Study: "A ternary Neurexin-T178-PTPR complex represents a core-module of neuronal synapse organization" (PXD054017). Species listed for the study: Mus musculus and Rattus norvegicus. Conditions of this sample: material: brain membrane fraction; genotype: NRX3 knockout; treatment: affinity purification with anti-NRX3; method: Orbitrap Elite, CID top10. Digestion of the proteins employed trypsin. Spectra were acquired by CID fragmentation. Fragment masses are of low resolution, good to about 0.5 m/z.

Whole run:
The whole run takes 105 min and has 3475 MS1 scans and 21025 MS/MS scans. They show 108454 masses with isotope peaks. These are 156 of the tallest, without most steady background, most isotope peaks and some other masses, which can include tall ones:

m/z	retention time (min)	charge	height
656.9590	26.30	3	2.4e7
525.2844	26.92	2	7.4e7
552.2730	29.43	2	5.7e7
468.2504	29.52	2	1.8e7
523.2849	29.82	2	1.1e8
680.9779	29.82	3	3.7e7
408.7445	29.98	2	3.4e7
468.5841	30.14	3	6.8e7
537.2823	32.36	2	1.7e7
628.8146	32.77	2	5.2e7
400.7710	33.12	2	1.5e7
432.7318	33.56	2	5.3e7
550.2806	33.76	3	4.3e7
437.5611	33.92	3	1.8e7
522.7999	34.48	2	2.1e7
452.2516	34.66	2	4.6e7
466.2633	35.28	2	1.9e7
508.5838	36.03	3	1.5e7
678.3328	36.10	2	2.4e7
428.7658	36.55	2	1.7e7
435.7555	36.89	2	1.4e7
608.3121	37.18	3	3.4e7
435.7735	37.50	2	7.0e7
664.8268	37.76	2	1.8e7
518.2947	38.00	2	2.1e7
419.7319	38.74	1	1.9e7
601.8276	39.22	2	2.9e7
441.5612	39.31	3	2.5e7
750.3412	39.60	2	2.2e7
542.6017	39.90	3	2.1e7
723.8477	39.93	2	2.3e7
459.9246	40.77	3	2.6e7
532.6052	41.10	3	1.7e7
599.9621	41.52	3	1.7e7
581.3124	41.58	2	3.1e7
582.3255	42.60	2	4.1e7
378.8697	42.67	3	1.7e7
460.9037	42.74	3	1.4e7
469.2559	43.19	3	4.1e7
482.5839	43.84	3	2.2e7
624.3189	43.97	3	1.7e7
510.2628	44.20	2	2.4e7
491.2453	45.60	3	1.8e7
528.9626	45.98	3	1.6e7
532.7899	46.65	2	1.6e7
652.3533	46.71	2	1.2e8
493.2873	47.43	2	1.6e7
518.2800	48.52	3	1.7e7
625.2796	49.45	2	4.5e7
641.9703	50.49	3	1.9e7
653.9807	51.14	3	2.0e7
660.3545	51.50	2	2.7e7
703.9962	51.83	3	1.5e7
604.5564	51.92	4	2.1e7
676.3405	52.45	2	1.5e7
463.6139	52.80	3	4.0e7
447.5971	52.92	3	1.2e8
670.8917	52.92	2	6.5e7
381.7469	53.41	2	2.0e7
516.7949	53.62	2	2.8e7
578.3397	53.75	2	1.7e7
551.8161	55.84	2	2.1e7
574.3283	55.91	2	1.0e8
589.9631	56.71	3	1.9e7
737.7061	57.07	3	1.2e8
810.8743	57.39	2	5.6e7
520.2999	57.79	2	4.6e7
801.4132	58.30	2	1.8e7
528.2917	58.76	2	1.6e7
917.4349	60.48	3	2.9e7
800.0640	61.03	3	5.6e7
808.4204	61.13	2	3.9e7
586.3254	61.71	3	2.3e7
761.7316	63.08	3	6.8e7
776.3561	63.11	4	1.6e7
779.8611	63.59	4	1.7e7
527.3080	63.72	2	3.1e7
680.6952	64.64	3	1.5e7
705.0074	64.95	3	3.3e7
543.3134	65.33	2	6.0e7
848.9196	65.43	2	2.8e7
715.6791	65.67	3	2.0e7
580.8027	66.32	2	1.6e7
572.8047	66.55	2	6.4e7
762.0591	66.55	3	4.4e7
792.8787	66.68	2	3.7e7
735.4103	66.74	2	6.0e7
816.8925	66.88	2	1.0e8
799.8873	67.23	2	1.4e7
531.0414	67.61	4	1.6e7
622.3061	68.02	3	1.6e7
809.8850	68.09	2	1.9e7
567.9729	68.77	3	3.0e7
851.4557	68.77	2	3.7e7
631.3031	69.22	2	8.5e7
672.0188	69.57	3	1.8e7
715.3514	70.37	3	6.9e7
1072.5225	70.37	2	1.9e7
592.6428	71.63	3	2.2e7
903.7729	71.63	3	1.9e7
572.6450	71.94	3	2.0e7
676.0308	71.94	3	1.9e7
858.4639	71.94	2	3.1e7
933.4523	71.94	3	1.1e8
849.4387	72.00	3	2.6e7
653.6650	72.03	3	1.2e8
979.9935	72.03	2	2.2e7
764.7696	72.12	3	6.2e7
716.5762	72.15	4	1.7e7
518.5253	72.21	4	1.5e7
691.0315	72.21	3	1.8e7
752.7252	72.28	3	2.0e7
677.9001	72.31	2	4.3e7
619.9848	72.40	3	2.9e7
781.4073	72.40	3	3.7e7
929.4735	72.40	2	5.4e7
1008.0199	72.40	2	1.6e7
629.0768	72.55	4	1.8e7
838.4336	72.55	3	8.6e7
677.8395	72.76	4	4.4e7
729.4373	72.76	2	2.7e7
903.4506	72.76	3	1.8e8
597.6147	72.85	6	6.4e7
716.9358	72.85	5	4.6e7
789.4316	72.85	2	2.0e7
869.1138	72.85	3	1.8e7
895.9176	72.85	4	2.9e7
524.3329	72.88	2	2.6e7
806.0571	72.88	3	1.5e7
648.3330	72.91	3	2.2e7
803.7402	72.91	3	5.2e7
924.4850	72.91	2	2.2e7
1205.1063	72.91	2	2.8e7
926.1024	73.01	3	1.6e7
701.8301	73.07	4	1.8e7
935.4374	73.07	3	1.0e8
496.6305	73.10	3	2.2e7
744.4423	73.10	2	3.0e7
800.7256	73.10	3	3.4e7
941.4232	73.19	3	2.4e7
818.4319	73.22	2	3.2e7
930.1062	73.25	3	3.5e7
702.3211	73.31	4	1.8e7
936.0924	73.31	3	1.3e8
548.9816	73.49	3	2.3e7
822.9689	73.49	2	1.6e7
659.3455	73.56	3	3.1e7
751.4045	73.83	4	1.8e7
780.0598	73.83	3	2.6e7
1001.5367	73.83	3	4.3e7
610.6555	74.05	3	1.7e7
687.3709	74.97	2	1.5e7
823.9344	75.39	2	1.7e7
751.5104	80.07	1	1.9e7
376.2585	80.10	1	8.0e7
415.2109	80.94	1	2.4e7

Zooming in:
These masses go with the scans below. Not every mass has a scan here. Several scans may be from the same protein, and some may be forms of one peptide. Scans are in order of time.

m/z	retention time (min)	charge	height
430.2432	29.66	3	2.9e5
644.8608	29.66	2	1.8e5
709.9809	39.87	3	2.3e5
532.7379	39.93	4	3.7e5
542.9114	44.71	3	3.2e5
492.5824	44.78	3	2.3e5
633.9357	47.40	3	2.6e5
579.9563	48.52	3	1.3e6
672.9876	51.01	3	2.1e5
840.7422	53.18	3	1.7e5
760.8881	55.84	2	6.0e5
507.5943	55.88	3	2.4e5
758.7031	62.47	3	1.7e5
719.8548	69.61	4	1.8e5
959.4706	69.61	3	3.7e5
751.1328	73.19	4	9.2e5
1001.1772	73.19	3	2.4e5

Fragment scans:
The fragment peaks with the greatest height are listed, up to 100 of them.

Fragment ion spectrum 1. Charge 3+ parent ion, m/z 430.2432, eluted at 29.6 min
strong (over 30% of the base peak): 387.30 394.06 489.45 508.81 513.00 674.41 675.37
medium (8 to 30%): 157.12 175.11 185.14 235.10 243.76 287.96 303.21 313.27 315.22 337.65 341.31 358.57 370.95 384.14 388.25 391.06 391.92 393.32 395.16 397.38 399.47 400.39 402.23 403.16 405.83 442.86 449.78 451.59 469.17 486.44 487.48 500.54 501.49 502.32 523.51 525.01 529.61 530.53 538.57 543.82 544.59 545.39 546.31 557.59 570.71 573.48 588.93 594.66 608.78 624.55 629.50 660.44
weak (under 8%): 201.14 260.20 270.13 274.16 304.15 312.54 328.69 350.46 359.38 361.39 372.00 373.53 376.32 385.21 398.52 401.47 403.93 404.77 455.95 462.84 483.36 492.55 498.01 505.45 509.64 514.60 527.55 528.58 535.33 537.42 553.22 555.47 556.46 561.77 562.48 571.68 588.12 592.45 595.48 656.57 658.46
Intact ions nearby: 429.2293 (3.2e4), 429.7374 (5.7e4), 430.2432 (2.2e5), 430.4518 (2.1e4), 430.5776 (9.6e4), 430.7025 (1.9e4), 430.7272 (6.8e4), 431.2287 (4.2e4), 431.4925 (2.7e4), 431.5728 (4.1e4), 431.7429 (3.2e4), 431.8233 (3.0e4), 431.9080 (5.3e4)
What it could be: {"RLAQC[Carbamidomethyl]SSVVIR": "99%"}
Source protein: Diacylglycerol kinase beta (Dgkb, Q6NS52, Mus musculus)
What each peak is:
- y3, 387.30
- y4, 486.44
- y5, 573.48
- b5++, 315.22
- y1, 175.11
- b9++ or y9-H2O++, 501.49
- y3 M+1, 388.25
- a3, 313.27
- b3, 341.31
- y6, 660.44
- y4 M+1, 487.48

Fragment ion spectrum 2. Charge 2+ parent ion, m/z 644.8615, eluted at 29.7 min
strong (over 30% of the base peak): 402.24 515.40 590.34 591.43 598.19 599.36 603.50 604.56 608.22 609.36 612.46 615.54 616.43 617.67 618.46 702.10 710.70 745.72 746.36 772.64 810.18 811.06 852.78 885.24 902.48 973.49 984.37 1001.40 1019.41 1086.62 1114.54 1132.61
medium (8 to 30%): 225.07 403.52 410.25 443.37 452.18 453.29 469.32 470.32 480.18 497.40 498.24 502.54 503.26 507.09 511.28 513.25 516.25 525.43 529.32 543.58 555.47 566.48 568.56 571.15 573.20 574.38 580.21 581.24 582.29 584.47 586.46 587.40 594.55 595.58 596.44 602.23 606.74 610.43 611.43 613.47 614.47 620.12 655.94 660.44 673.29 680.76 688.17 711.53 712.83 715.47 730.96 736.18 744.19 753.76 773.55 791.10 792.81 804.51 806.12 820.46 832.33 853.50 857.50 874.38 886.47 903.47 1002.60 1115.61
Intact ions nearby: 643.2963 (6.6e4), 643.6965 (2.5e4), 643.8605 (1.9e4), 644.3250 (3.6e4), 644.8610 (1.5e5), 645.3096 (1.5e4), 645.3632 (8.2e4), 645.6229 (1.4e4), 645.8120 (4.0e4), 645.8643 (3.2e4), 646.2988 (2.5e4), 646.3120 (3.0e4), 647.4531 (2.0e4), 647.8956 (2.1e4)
What it could be: {"RLAQC[Carbamidomethyl]SSVVIR": "99%"}
Source protein: Diacylglycerol kinase beta (Dgkb, Q6NS52, Mus musculus)
What each peak is:
- y9, 1019.41
- b8, 902.48
- b10, 1114.54
- y10, 1132.61
- b9, 1001.40
- y5, 573.20
- y7, 820.46
- b9 M+1, 1002.60
- b4, 469.32
- y6, 660.44
- b8 M+1, 903.47
- b10 M+1, 1115.61
- b4-NH3, 452.18

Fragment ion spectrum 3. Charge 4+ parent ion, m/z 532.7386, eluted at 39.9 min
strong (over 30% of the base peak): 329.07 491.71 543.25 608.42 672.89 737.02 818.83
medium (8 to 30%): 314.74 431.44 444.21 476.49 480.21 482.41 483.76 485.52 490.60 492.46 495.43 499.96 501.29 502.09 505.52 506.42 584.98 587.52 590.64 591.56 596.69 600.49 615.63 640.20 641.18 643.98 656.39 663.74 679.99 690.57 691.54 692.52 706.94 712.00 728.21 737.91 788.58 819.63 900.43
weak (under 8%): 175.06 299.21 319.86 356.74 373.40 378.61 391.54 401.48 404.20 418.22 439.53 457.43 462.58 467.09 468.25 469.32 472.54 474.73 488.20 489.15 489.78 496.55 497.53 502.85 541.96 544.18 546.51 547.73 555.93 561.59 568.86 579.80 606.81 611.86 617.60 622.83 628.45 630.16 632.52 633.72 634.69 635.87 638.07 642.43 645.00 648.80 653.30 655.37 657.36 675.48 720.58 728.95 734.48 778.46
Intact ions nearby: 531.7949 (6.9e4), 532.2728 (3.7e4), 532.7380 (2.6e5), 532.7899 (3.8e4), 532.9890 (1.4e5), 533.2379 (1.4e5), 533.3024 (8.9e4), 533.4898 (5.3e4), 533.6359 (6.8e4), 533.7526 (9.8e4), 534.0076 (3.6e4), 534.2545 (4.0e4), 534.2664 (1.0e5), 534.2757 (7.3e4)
What it could be: {"GHGGSFIQEC[Carbamidomethyl]REDYYPGR": "99%"}
Source protein: Prickle-like protein 2 (Prickle2, Q80Y24, Mus musculus)
What each peak is:
- y11++, 737.02
- y10++, 672.89
- b14++, 818.83
- y3, 329.07
- y11+++, 491.71
- y9++, 608.42
- b6, 543.25
- b7, 656.39
- b12++, 679.99
- b11++, 615.63
- b15++, 900.43
- y1, 175.06
- b6 M+1, 544.18
- b7 M+1, 657.36
- y5, 655.37

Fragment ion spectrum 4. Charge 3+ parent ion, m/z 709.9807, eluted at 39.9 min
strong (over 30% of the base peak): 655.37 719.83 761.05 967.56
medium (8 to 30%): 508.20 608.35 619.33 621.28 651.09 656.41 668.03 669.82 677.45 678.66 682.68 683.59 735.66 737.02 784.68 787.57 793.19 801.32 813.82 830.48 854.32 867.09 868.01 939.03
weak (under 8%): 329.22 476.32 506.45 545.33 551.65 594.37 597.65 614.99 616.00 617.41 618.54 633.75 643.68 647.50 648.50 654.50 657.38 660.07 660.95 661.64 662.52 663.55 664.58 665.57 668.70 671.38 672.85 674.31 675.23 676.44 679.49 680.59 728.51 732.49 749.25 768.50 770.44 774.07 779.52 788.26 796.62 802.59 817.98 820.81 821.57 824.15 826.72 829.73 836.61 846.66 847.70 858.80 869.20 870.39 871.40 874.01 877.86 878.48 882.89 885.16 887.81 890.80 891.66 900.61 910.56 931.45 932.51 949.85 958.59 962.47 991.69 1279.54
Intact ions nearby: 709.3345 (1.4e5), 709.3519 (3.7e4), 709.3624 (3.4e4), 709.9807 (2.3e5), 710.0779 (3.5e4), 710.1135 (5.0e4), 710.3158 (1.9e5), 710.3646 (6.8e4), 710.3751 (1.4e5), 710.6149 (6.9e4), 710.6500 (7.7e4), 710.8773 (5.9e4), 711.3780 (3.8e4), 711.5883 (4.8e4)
The same neutral mass as scan 3, at another charge and at about the same time. Shared peaks include scan 3's y3, y5, y9++ and y11++.
What it could be: {"GHGGSFIQEC[Carbamidomethyl]REDYYPGR": "99%"}
Source protein: Prickle-like protein 2 (Prickle2, Q80Y24, Mus musculus)
What each peak is:
- y16++, 967.56
- y5, 655.37
- y9++, 608.35
- y15++, 939.03
- y12-H2O++ or b8, 784.68
- y11++, 737.02
- y13++, 867.09
- y12++, 793.19
- y3, 329.22
- y6, 770.44

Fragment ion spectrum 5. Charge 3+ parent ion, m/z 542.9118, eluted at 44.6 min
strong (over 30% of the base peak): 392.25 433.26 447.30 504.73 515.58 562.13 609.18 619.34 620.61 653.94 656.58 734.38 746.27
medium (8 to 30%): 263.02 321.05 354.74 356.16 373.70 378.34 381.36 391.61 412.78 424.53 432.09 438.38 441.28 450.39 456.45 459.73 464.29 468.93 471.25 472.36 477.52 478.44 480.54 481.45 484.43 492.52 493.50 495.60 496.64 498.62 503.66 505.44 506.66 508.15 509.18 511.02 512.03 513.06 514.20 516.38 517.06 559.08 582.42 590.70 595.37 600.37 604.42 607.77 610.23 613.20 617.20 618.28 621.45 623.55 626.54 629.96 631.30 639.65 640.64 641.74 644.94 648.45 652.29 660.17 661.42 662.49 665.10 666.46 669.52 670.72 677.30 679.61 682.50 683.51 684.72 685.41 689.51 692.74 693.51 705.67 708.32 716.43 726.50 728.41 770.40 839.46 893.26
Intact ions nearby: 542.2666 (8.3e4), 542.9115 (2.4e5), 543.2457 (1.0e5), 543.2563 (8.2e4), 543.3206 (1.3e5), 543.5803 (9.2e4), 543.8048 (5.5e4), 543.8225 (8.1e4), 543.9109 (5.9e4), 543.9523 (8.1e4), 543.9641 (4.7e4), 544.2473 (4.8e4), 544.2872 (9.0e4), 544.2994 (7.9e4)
What it could be: {"MHQSFDFDGGIASSK": "99%"}
Source protein: Prickle-like protein 2 (Prickle2, Q80Y24, Mus musculus)
What each peak is:
- y7, 619.34
- b8++, 504.73
- y4, 392.25
- y8, 734.38
- b7++, 447.30
- b6, 746.27
- b10++, 562.13
- b12++, 653.94
- b11++, 618.28
- b5, 631.30
- y9++, 441.28

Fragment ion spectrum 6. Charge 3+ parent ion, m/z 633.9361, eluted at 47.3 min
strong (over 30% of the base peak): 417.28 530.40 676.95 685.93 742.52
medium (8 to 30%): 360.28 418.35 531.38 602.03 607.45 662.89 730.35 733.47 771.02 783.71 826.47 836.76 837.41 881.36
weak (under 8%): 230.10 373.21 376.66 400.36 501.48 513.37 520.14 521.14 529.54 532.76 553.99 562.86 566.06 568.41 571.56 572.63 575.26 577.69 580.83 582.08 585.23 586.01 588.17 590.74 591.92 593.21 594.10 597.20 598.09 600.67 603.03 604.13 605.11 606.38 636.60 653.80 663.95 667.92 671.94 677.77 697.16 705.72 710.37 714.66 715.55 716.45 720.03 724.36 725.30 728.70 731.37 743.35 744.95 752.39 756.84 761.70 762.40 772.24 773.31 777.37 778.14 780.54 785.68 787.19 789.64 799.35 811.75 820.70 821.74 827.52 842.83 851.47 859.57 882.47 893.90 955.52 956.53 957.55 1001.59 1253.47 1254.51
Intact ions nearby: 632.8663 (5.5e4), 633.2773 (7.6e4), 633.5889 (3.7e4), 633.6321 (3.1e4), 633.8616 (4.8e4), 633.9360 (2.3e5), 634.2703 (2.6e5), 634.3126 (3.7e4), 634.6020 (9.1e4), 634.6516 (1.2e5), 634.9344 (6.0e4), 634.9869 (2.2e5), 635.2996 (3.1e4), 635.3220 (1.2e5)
What it could be: {"HFC[Carbamidomethyl]C[Carbamidomethyl]FEC[Carbamidomethyl]ETVLGGQR": "99%"}
Source protein: Prickle-like protein 2 (Prickle2, Q80Y24, Mus musculus)
What each peak is:
- b10-H2O++, 676.95
- y5, 530.40
- y4, 417.28
- b11++, 742.52
- b10++, 685.93
- b12++, 771.02
- y7, 730.35
- b6, 881.36
- y3, 360.28
- b11-H2O++, 733.47
- y5 M+1, 531.38
- y4 M+1, 418.35
- b9-H2O, 1253.47
- b5, 752.39
- b6 M+1, 882.47
- y5-NH3, 513.37
- y8, 859.57
- b9-H2O M+1, 1254.51
- y7 M+1, 731.37

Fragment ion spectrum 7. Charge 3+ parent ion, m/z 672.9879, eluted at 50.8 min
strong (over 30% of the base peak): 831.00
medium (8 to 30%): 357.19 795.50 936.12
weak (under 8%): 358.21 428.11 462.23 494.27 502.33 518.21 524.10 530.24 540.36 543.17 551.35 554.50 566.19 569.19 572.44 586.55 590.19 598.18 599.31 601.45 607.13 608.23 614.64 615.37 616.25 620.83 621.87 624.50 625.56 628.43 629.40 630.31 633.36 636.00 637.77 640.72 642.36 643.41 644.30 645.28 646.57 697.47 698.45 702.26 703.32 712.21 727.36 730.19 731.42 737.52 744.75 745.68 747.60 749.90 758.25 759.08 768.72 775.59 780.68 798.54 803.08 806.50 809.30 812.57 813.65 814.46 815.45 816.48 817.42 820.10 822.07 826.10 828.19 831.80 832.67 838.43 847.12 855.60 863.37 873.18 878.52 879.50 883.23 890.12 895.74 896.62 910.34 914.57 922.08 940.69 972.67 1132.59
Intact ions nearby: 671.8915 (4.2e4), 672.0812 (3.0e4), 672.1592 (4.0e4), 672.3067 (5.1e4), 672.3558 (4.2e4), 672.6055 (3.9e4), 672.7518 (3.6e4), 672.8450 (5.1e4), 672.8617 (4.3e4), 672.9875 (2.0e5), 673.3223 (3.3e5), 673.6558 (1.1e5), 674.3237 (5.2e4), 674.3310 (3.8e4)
What it could be: unassigned

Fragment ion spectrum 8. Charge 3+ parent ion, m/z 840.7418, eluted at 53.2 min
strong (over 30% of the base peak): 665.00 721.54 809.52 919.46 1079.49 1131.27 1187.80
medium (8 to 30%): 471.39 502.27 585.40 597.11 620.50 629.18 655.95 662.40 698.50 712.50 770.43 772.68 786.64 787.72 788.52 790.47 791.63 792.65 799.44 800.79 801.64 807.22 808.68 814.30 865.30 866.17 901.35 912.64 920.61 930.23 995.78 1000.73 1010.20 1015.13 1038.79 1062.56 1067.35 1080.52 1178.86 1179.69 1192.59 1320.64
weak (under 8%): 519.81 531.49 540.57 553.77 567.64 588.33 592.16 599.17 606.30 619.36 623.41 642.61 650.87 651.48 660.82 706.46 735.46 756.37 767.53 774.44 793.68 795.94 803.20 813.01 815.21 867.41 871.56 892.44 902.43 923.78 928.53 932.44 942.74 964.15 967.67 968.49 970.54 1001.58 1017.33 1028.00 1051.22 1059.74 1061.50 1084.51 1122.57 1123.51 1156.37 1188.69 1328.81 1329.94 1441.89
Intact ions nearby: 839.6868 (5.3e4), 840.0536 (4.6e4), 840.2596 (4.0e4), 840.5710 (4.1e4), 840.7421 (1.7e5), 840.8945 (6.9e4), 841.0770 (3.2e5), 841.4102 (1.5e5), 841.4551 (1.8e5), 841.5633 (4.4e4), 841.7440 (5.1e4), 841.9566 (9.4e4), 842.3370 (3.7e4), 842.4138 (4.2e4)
What it could be: {"GNVRPFPVTMTGAIC[Carbamidomethyl]EQC[Carbamidomethyl]GGQIK": "99%"}
Source protein: Prickle-like protein 2 (Prickle2, Q80Y24, Mus musculus)
What each peak is:
- b22++, 1187.80
- b21++, 1131.27
- y9, 1079.49
- b13++, 665.00
- b14++, 721.54
- y8, 919.46
- b15++, 801.64
- b17++, 930.23
- y6, 662.40
- y7, 790.47
- b18++, 1010.20
- b20++, 1067.35
- y9 M+1, 1080.52
- b14-H2O++, 712.50
- y8 M+1, 920.61
- b13-H2O++, 655.95
- y10, 1192.59
- y5, 502.27
- b12-H2O++, 620.50
- y7 M+1, 791.63
- b16++, 866.17
- b19++ or y19-H2O++, 1038.79
- y12, 1320.64
- b9, 968.49
- y9-H2O, 1061.50
- b13, 1328.81
- b14, 1441.89
- b13 M+1, 1329.94
- y12++, 660.82

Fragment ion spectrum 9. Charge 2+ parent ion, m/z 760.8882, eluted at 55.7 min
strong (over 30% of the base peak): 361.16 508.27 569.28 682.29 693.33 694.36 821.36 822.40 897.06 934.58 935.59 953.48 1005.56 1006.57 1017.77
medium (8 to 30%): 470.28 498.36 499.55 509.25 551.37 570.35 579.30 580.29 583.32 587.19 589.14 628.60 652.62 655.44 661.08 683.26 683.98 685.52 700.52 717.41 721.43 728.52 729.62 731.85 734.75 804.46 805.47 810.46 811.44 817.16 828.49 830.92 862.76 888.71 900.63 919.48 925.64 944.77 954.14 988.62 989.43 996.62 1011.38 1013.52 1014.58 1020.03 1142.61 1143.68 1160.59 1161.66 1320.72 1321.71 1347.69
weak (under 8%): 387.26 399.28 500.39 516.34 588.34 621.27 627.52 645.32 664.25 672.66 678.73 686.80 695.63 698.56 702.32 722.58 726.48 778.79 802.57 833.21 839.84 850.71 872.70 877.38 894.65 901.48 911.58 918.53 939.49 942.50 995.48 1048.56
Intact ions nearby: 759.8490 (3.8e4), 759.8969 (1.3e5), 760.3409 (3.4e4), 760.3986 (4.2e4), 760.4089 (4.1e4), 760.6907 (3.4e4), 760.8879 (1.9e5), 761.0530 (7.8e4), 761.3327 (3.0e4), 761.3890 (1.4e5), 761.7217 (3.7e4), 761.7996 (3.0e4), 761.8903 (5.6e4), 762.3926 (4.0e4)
What it could be: {"TVSDLALQNAFGER": "99%"}
Source protein: Prickle-like protein 2 (Prickle2, Q80Y24, Mus musculus)
What each peak is:
- y7, 821.36
- y6, 693.33
- y8, 934.58
- y4, 508.27
- y9, 1005.56
- y8 M+1, 935.59
- y7 M+1, 822.40
- y3, 361.16
- y9 M+1, 1006.57
- b6-H2O, 569.28
- y6 M+1, 694.36
- b7-H2O, 682.29
- y5, 579.30
- y12++, 661.08
- b10, 1013.52
- b7, 700.52
- b7-H2O M+1, 683.26
- y4 M+1, 509.25
- b8-H2O, 810.46
- b5-H2O, 498.36
- b6, 587.19
- b10 M+1, 1014.58
- b11, 1160.59
- b8, 828.49
- y12, 1320.72
- b11-H2O, 1142.61
- b9, 942.50
- b10-H2O, 995.48
- b6 M+1, 588.34
- b5, 516.34

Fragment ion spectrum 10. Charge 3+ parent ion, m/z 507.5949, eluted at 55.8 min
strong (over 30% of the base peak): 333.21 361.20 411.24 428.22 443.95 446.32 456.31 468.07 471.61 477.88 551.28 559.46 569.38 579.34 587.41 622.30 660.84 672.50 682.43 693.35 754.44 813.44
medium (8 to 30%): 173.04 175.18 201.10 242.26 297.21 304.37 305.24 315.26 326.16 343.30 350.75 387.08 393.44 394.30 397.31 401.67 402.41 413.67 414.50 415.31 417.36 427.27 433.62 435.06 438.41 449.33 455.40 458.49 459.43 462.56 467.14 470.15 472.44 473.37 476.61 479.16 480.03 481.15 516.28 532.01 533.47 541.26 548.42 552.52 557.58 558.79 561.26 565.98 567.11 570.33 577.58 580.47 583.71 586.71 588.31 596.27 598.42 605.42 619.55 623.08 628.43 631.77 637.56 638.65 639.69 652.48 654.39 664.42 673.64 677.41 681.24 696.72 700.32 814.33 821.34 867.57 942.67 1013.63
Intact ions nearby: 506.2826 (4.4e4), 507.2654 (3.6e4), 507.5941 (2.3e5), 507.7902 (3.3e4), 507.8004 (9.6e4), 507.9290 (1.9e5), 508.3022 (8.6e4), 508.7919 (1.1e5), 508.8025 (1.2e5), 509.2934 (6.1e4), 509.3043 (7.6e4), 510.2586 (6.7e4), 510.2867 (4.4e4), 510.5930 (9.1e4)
The same neutral mass as scan 9, at another charge and at about the same time. The peaks in common include that scan's b6, b7, b10, y3, y5, y6, y7 and y12++.
What it could be: {"TVSDLALQNAFGER": "99%"}
Source protein: Prickle-like protein 2 (Prickle2, Q80Y24, Mus musculus)
What each peak is:
- y12++, 660.84
- b9++, 471.61
- b6, 587.41
- y3, 361.20
- y6, 693.35
- y8++, 468.07
- y7++, 411.24
- y5, 579.34
- b2, 201.10
- b7++, 350.75
- b7, 700.32
- y7, 821.34
- b5, 516.28
- y1, 175.18
- y5 M+1, 580.47
- b6 M+1, 588.31
- b10, 1013.63
- y5-H2O, 561.26

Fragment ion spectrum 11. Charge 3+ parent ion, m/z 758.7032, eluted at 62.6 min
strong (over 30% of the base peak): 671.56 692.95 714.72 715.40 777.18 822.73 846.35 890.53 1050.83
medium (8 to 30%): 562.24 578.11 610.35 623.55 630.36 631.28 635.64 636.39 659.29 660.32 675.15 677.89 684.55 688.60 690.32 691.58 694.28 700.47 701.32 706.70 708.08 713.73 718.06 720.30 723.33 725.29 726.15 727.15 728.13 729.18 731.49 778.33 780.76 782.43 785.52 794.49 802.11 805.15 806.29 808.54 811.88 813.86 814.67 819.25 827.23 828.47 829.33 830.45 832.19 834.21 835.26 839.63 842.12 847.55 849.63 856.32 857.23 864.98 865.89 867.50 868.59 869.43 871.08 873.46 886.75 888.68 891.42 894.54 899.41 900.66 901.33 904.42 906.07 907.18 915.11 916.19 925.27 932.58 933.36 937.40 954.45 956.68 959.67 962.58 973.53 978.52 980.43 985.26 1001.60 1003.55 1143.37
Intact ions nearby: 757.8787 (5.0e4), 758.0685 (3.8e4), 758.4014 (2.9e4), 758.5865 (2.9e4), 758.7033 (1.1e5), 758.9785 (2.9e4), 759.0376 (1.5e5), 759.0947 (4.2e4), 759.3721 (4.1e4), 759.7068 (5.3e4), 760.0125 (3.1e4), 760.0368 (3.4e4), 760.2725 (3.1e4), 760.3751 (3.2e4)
What it could be: {"MEQNQSQSPLQLLSQC[Carbamidomethyl]NIR": "99%"}
Source protein: Prickle-like protein 2 (Prickle2, Q80Y24, Mus musculus)
What each peak is:
- y6, 777.18
- b12++, 692.95
- y12++, 714.72
- y7, 890.53
- b18++, 1050.83
- y14++, 822.73
- y11++, 671.56
- b7, 846.35
- y5, 690.32
- y4, 562.24
- b5, 631.28
- y6 M+1, 778.33
- b7-NH3, 829.33
- b8, 933.36
- y7 M+1, 891.42
- b11++, 636.39
- y8, 1003.55
- b7-NH3 M+1, 830.45
- b7 M+1, 847.55

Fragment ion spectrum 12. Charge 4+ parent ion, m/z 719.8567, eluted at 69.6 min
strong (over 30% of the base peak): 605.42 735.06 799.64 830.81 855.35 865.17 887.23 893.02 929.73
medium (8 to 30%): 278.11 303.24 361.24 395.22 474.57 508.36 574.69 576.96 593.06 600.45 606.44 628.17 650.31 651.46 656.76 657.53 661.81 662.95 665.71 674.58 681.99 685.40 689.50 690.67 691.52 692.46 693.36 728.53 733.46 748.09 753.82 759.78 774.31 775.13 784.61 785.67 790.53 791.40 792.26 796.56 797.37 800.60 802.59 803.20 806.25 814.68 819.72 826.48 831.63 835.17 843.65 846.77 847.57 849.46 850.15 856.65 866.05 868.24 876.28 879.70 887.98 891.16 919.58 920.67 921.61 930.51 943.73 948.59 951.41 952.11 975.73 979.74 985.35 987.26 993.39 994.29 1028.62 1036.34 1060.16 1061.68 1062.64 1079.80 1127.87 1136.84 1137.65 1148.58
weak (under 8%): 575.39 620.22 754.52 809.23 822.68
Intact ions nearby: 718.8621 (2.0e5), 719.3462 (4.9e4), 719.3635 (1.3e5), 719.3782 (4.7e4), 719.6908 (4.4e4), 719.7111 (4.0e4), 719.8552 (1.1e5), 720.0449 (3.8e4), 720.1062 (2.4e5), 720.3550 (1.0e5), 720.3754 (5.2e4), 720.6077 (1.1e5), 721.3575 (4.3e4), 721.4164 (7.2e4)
What it could be: {"SLLSAQQYQEMEGNLHQLSNPLGYR": "99%"}
Source protein: Prickle-like protein 2 (Prickle2, Q80Y24, Mus musculus)
What each peak is:
- y23+++, 893.02
- y14++, 799.64
- y15++, 865.17
- y16++, 929.73
- y13++, 735.06
- y22+++, 855.35
- y5, 605.42
- b14++ or y14-H2O++, 790.53
- b20++, 1136.84
- b17++, 979.74
- b10, 1148.58
- b18++, 1036.34
- y17++, 993.39
- y3, 395.22
- y7, 806.25
- y5 M+1, 606.44
- b7, 728.53
- b13++, 733.46
- y4, 508.36
- b19++, 1079.80
- y8, 919.58
- b6, 600.45
- y16+++, 620.22

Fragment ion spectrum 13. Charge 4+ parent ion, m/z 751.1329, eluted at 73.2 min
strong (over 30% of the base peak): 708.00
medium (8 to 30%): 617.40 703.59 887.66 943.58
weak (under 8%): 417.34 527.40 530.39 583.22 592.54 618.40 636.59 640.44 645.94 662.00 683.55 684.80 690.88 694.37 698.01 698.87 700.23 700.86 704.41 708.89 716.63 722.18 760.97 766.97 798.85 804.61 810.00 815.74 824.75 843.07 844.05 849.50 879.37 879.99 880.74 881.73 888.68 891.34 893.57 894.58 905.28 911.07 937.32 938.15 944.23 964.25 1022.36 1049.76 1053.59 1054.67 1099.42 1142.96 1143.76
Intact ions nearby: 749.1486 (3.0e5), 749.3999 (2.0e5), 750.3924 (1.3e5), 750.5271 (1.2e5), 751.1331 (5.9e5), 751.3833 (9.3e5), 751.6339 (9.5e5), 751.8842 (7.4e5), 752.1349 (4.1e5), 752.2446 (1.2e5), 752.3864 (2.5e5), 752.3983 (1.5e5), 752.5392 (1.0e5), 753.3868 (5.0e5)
What it could be: {"SSPANTC[Carbamidomethyl]SPEVIHLKDIVC[Carbamidomethyl]YLSLLER": "99%"}
Source protein: Diacylglycerol kinase beta (Dgkb, Q6NS52, Mus musculus)
What each peak is:
- y24+++ or b25+++, 943.58
- y5, 617.40
- y20+++, 815.74
- y21+++, 849.50
- y5 M+1, 618.40
- y7, 893.57
- b7-H2O, 700.23
- y3, 417.34
- y4, 530.39
- y23+++, 911.07
- y7 M+1, 894.58

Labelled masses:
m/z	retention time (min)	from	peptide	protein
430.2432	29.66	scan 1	RLAQC[Carbamidomethyl]SSVVIR	Dgkb
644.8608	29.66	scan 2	RLAQC[Carbamidomethyl]SSVVIR	Dgkb
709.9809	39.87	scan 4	GHGGSFIQEC[Carbamidomethyl]REDYYPGR	Prickle2
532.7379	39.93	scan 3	GHGGSFIQEC[Carbamidomethyl]REDYYPGR	Prickle2
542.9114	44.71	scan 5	MHQSFDFDGGIASSK	Prickle2
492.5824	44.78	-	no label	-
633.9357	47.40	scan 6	HFC[Carbamidomethyl]C[Carbamidomethyl]FEC[Carbamidomethyl]ETVLGGQR	Prickle2
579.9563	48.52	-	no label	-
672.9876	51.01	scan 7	no label	-
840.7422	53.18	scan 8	GNVRPFPVTMTGAIC[Carbamidomethyl]EQC[Carbamidomethyl]GGQIK	Prickle2
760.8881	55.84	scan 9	TVSDLALQNAFGER	Prickle2
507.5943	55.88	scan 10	TVSDLALQNAFGER	Prickle2
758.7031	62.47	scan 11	MEQNQSQSPLQLLSQC[Carbamidomethyl]NIR	Prickle2
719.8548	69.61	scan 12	SLLSAQQYQEMEGNLHQLSNPLGYR	Prickle2
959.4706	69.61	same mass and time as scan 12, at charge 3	SLLSAQQYQEMEGNLHQLSNPLGYR	Prickle2
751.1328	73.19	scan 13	SSPANTC[Carbamidomethyl]SPEVIHLKDIVC[Carbamidomethyl]YLSLLER	Dgkb
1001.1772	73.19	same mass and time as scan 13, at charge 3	SSPANTC[Carbamidomethyl]SPEVIHLKDIVC[Carbamidomethyl]YLSLLER	Dgkb

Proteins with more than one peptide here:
- Scans 1, 2 and 13: 2 peptides of Diacylglycerol kinase beta (Dgkb, Q6NS52, Mus musculus). These scans cover residues 121-146 and 737-747 of its 802 residues.
- Scans 3, 4, 5, 6, 8, 9, 10, 11 and 12: 7 peptides of Prickle-like protein 2 (Prickle2, Q80Y24, Mus musculus). These scans cover residues 116-138, 219-233, 407-425, 459-476, 608-632, 640-654 and 752-765 of its 845 residues.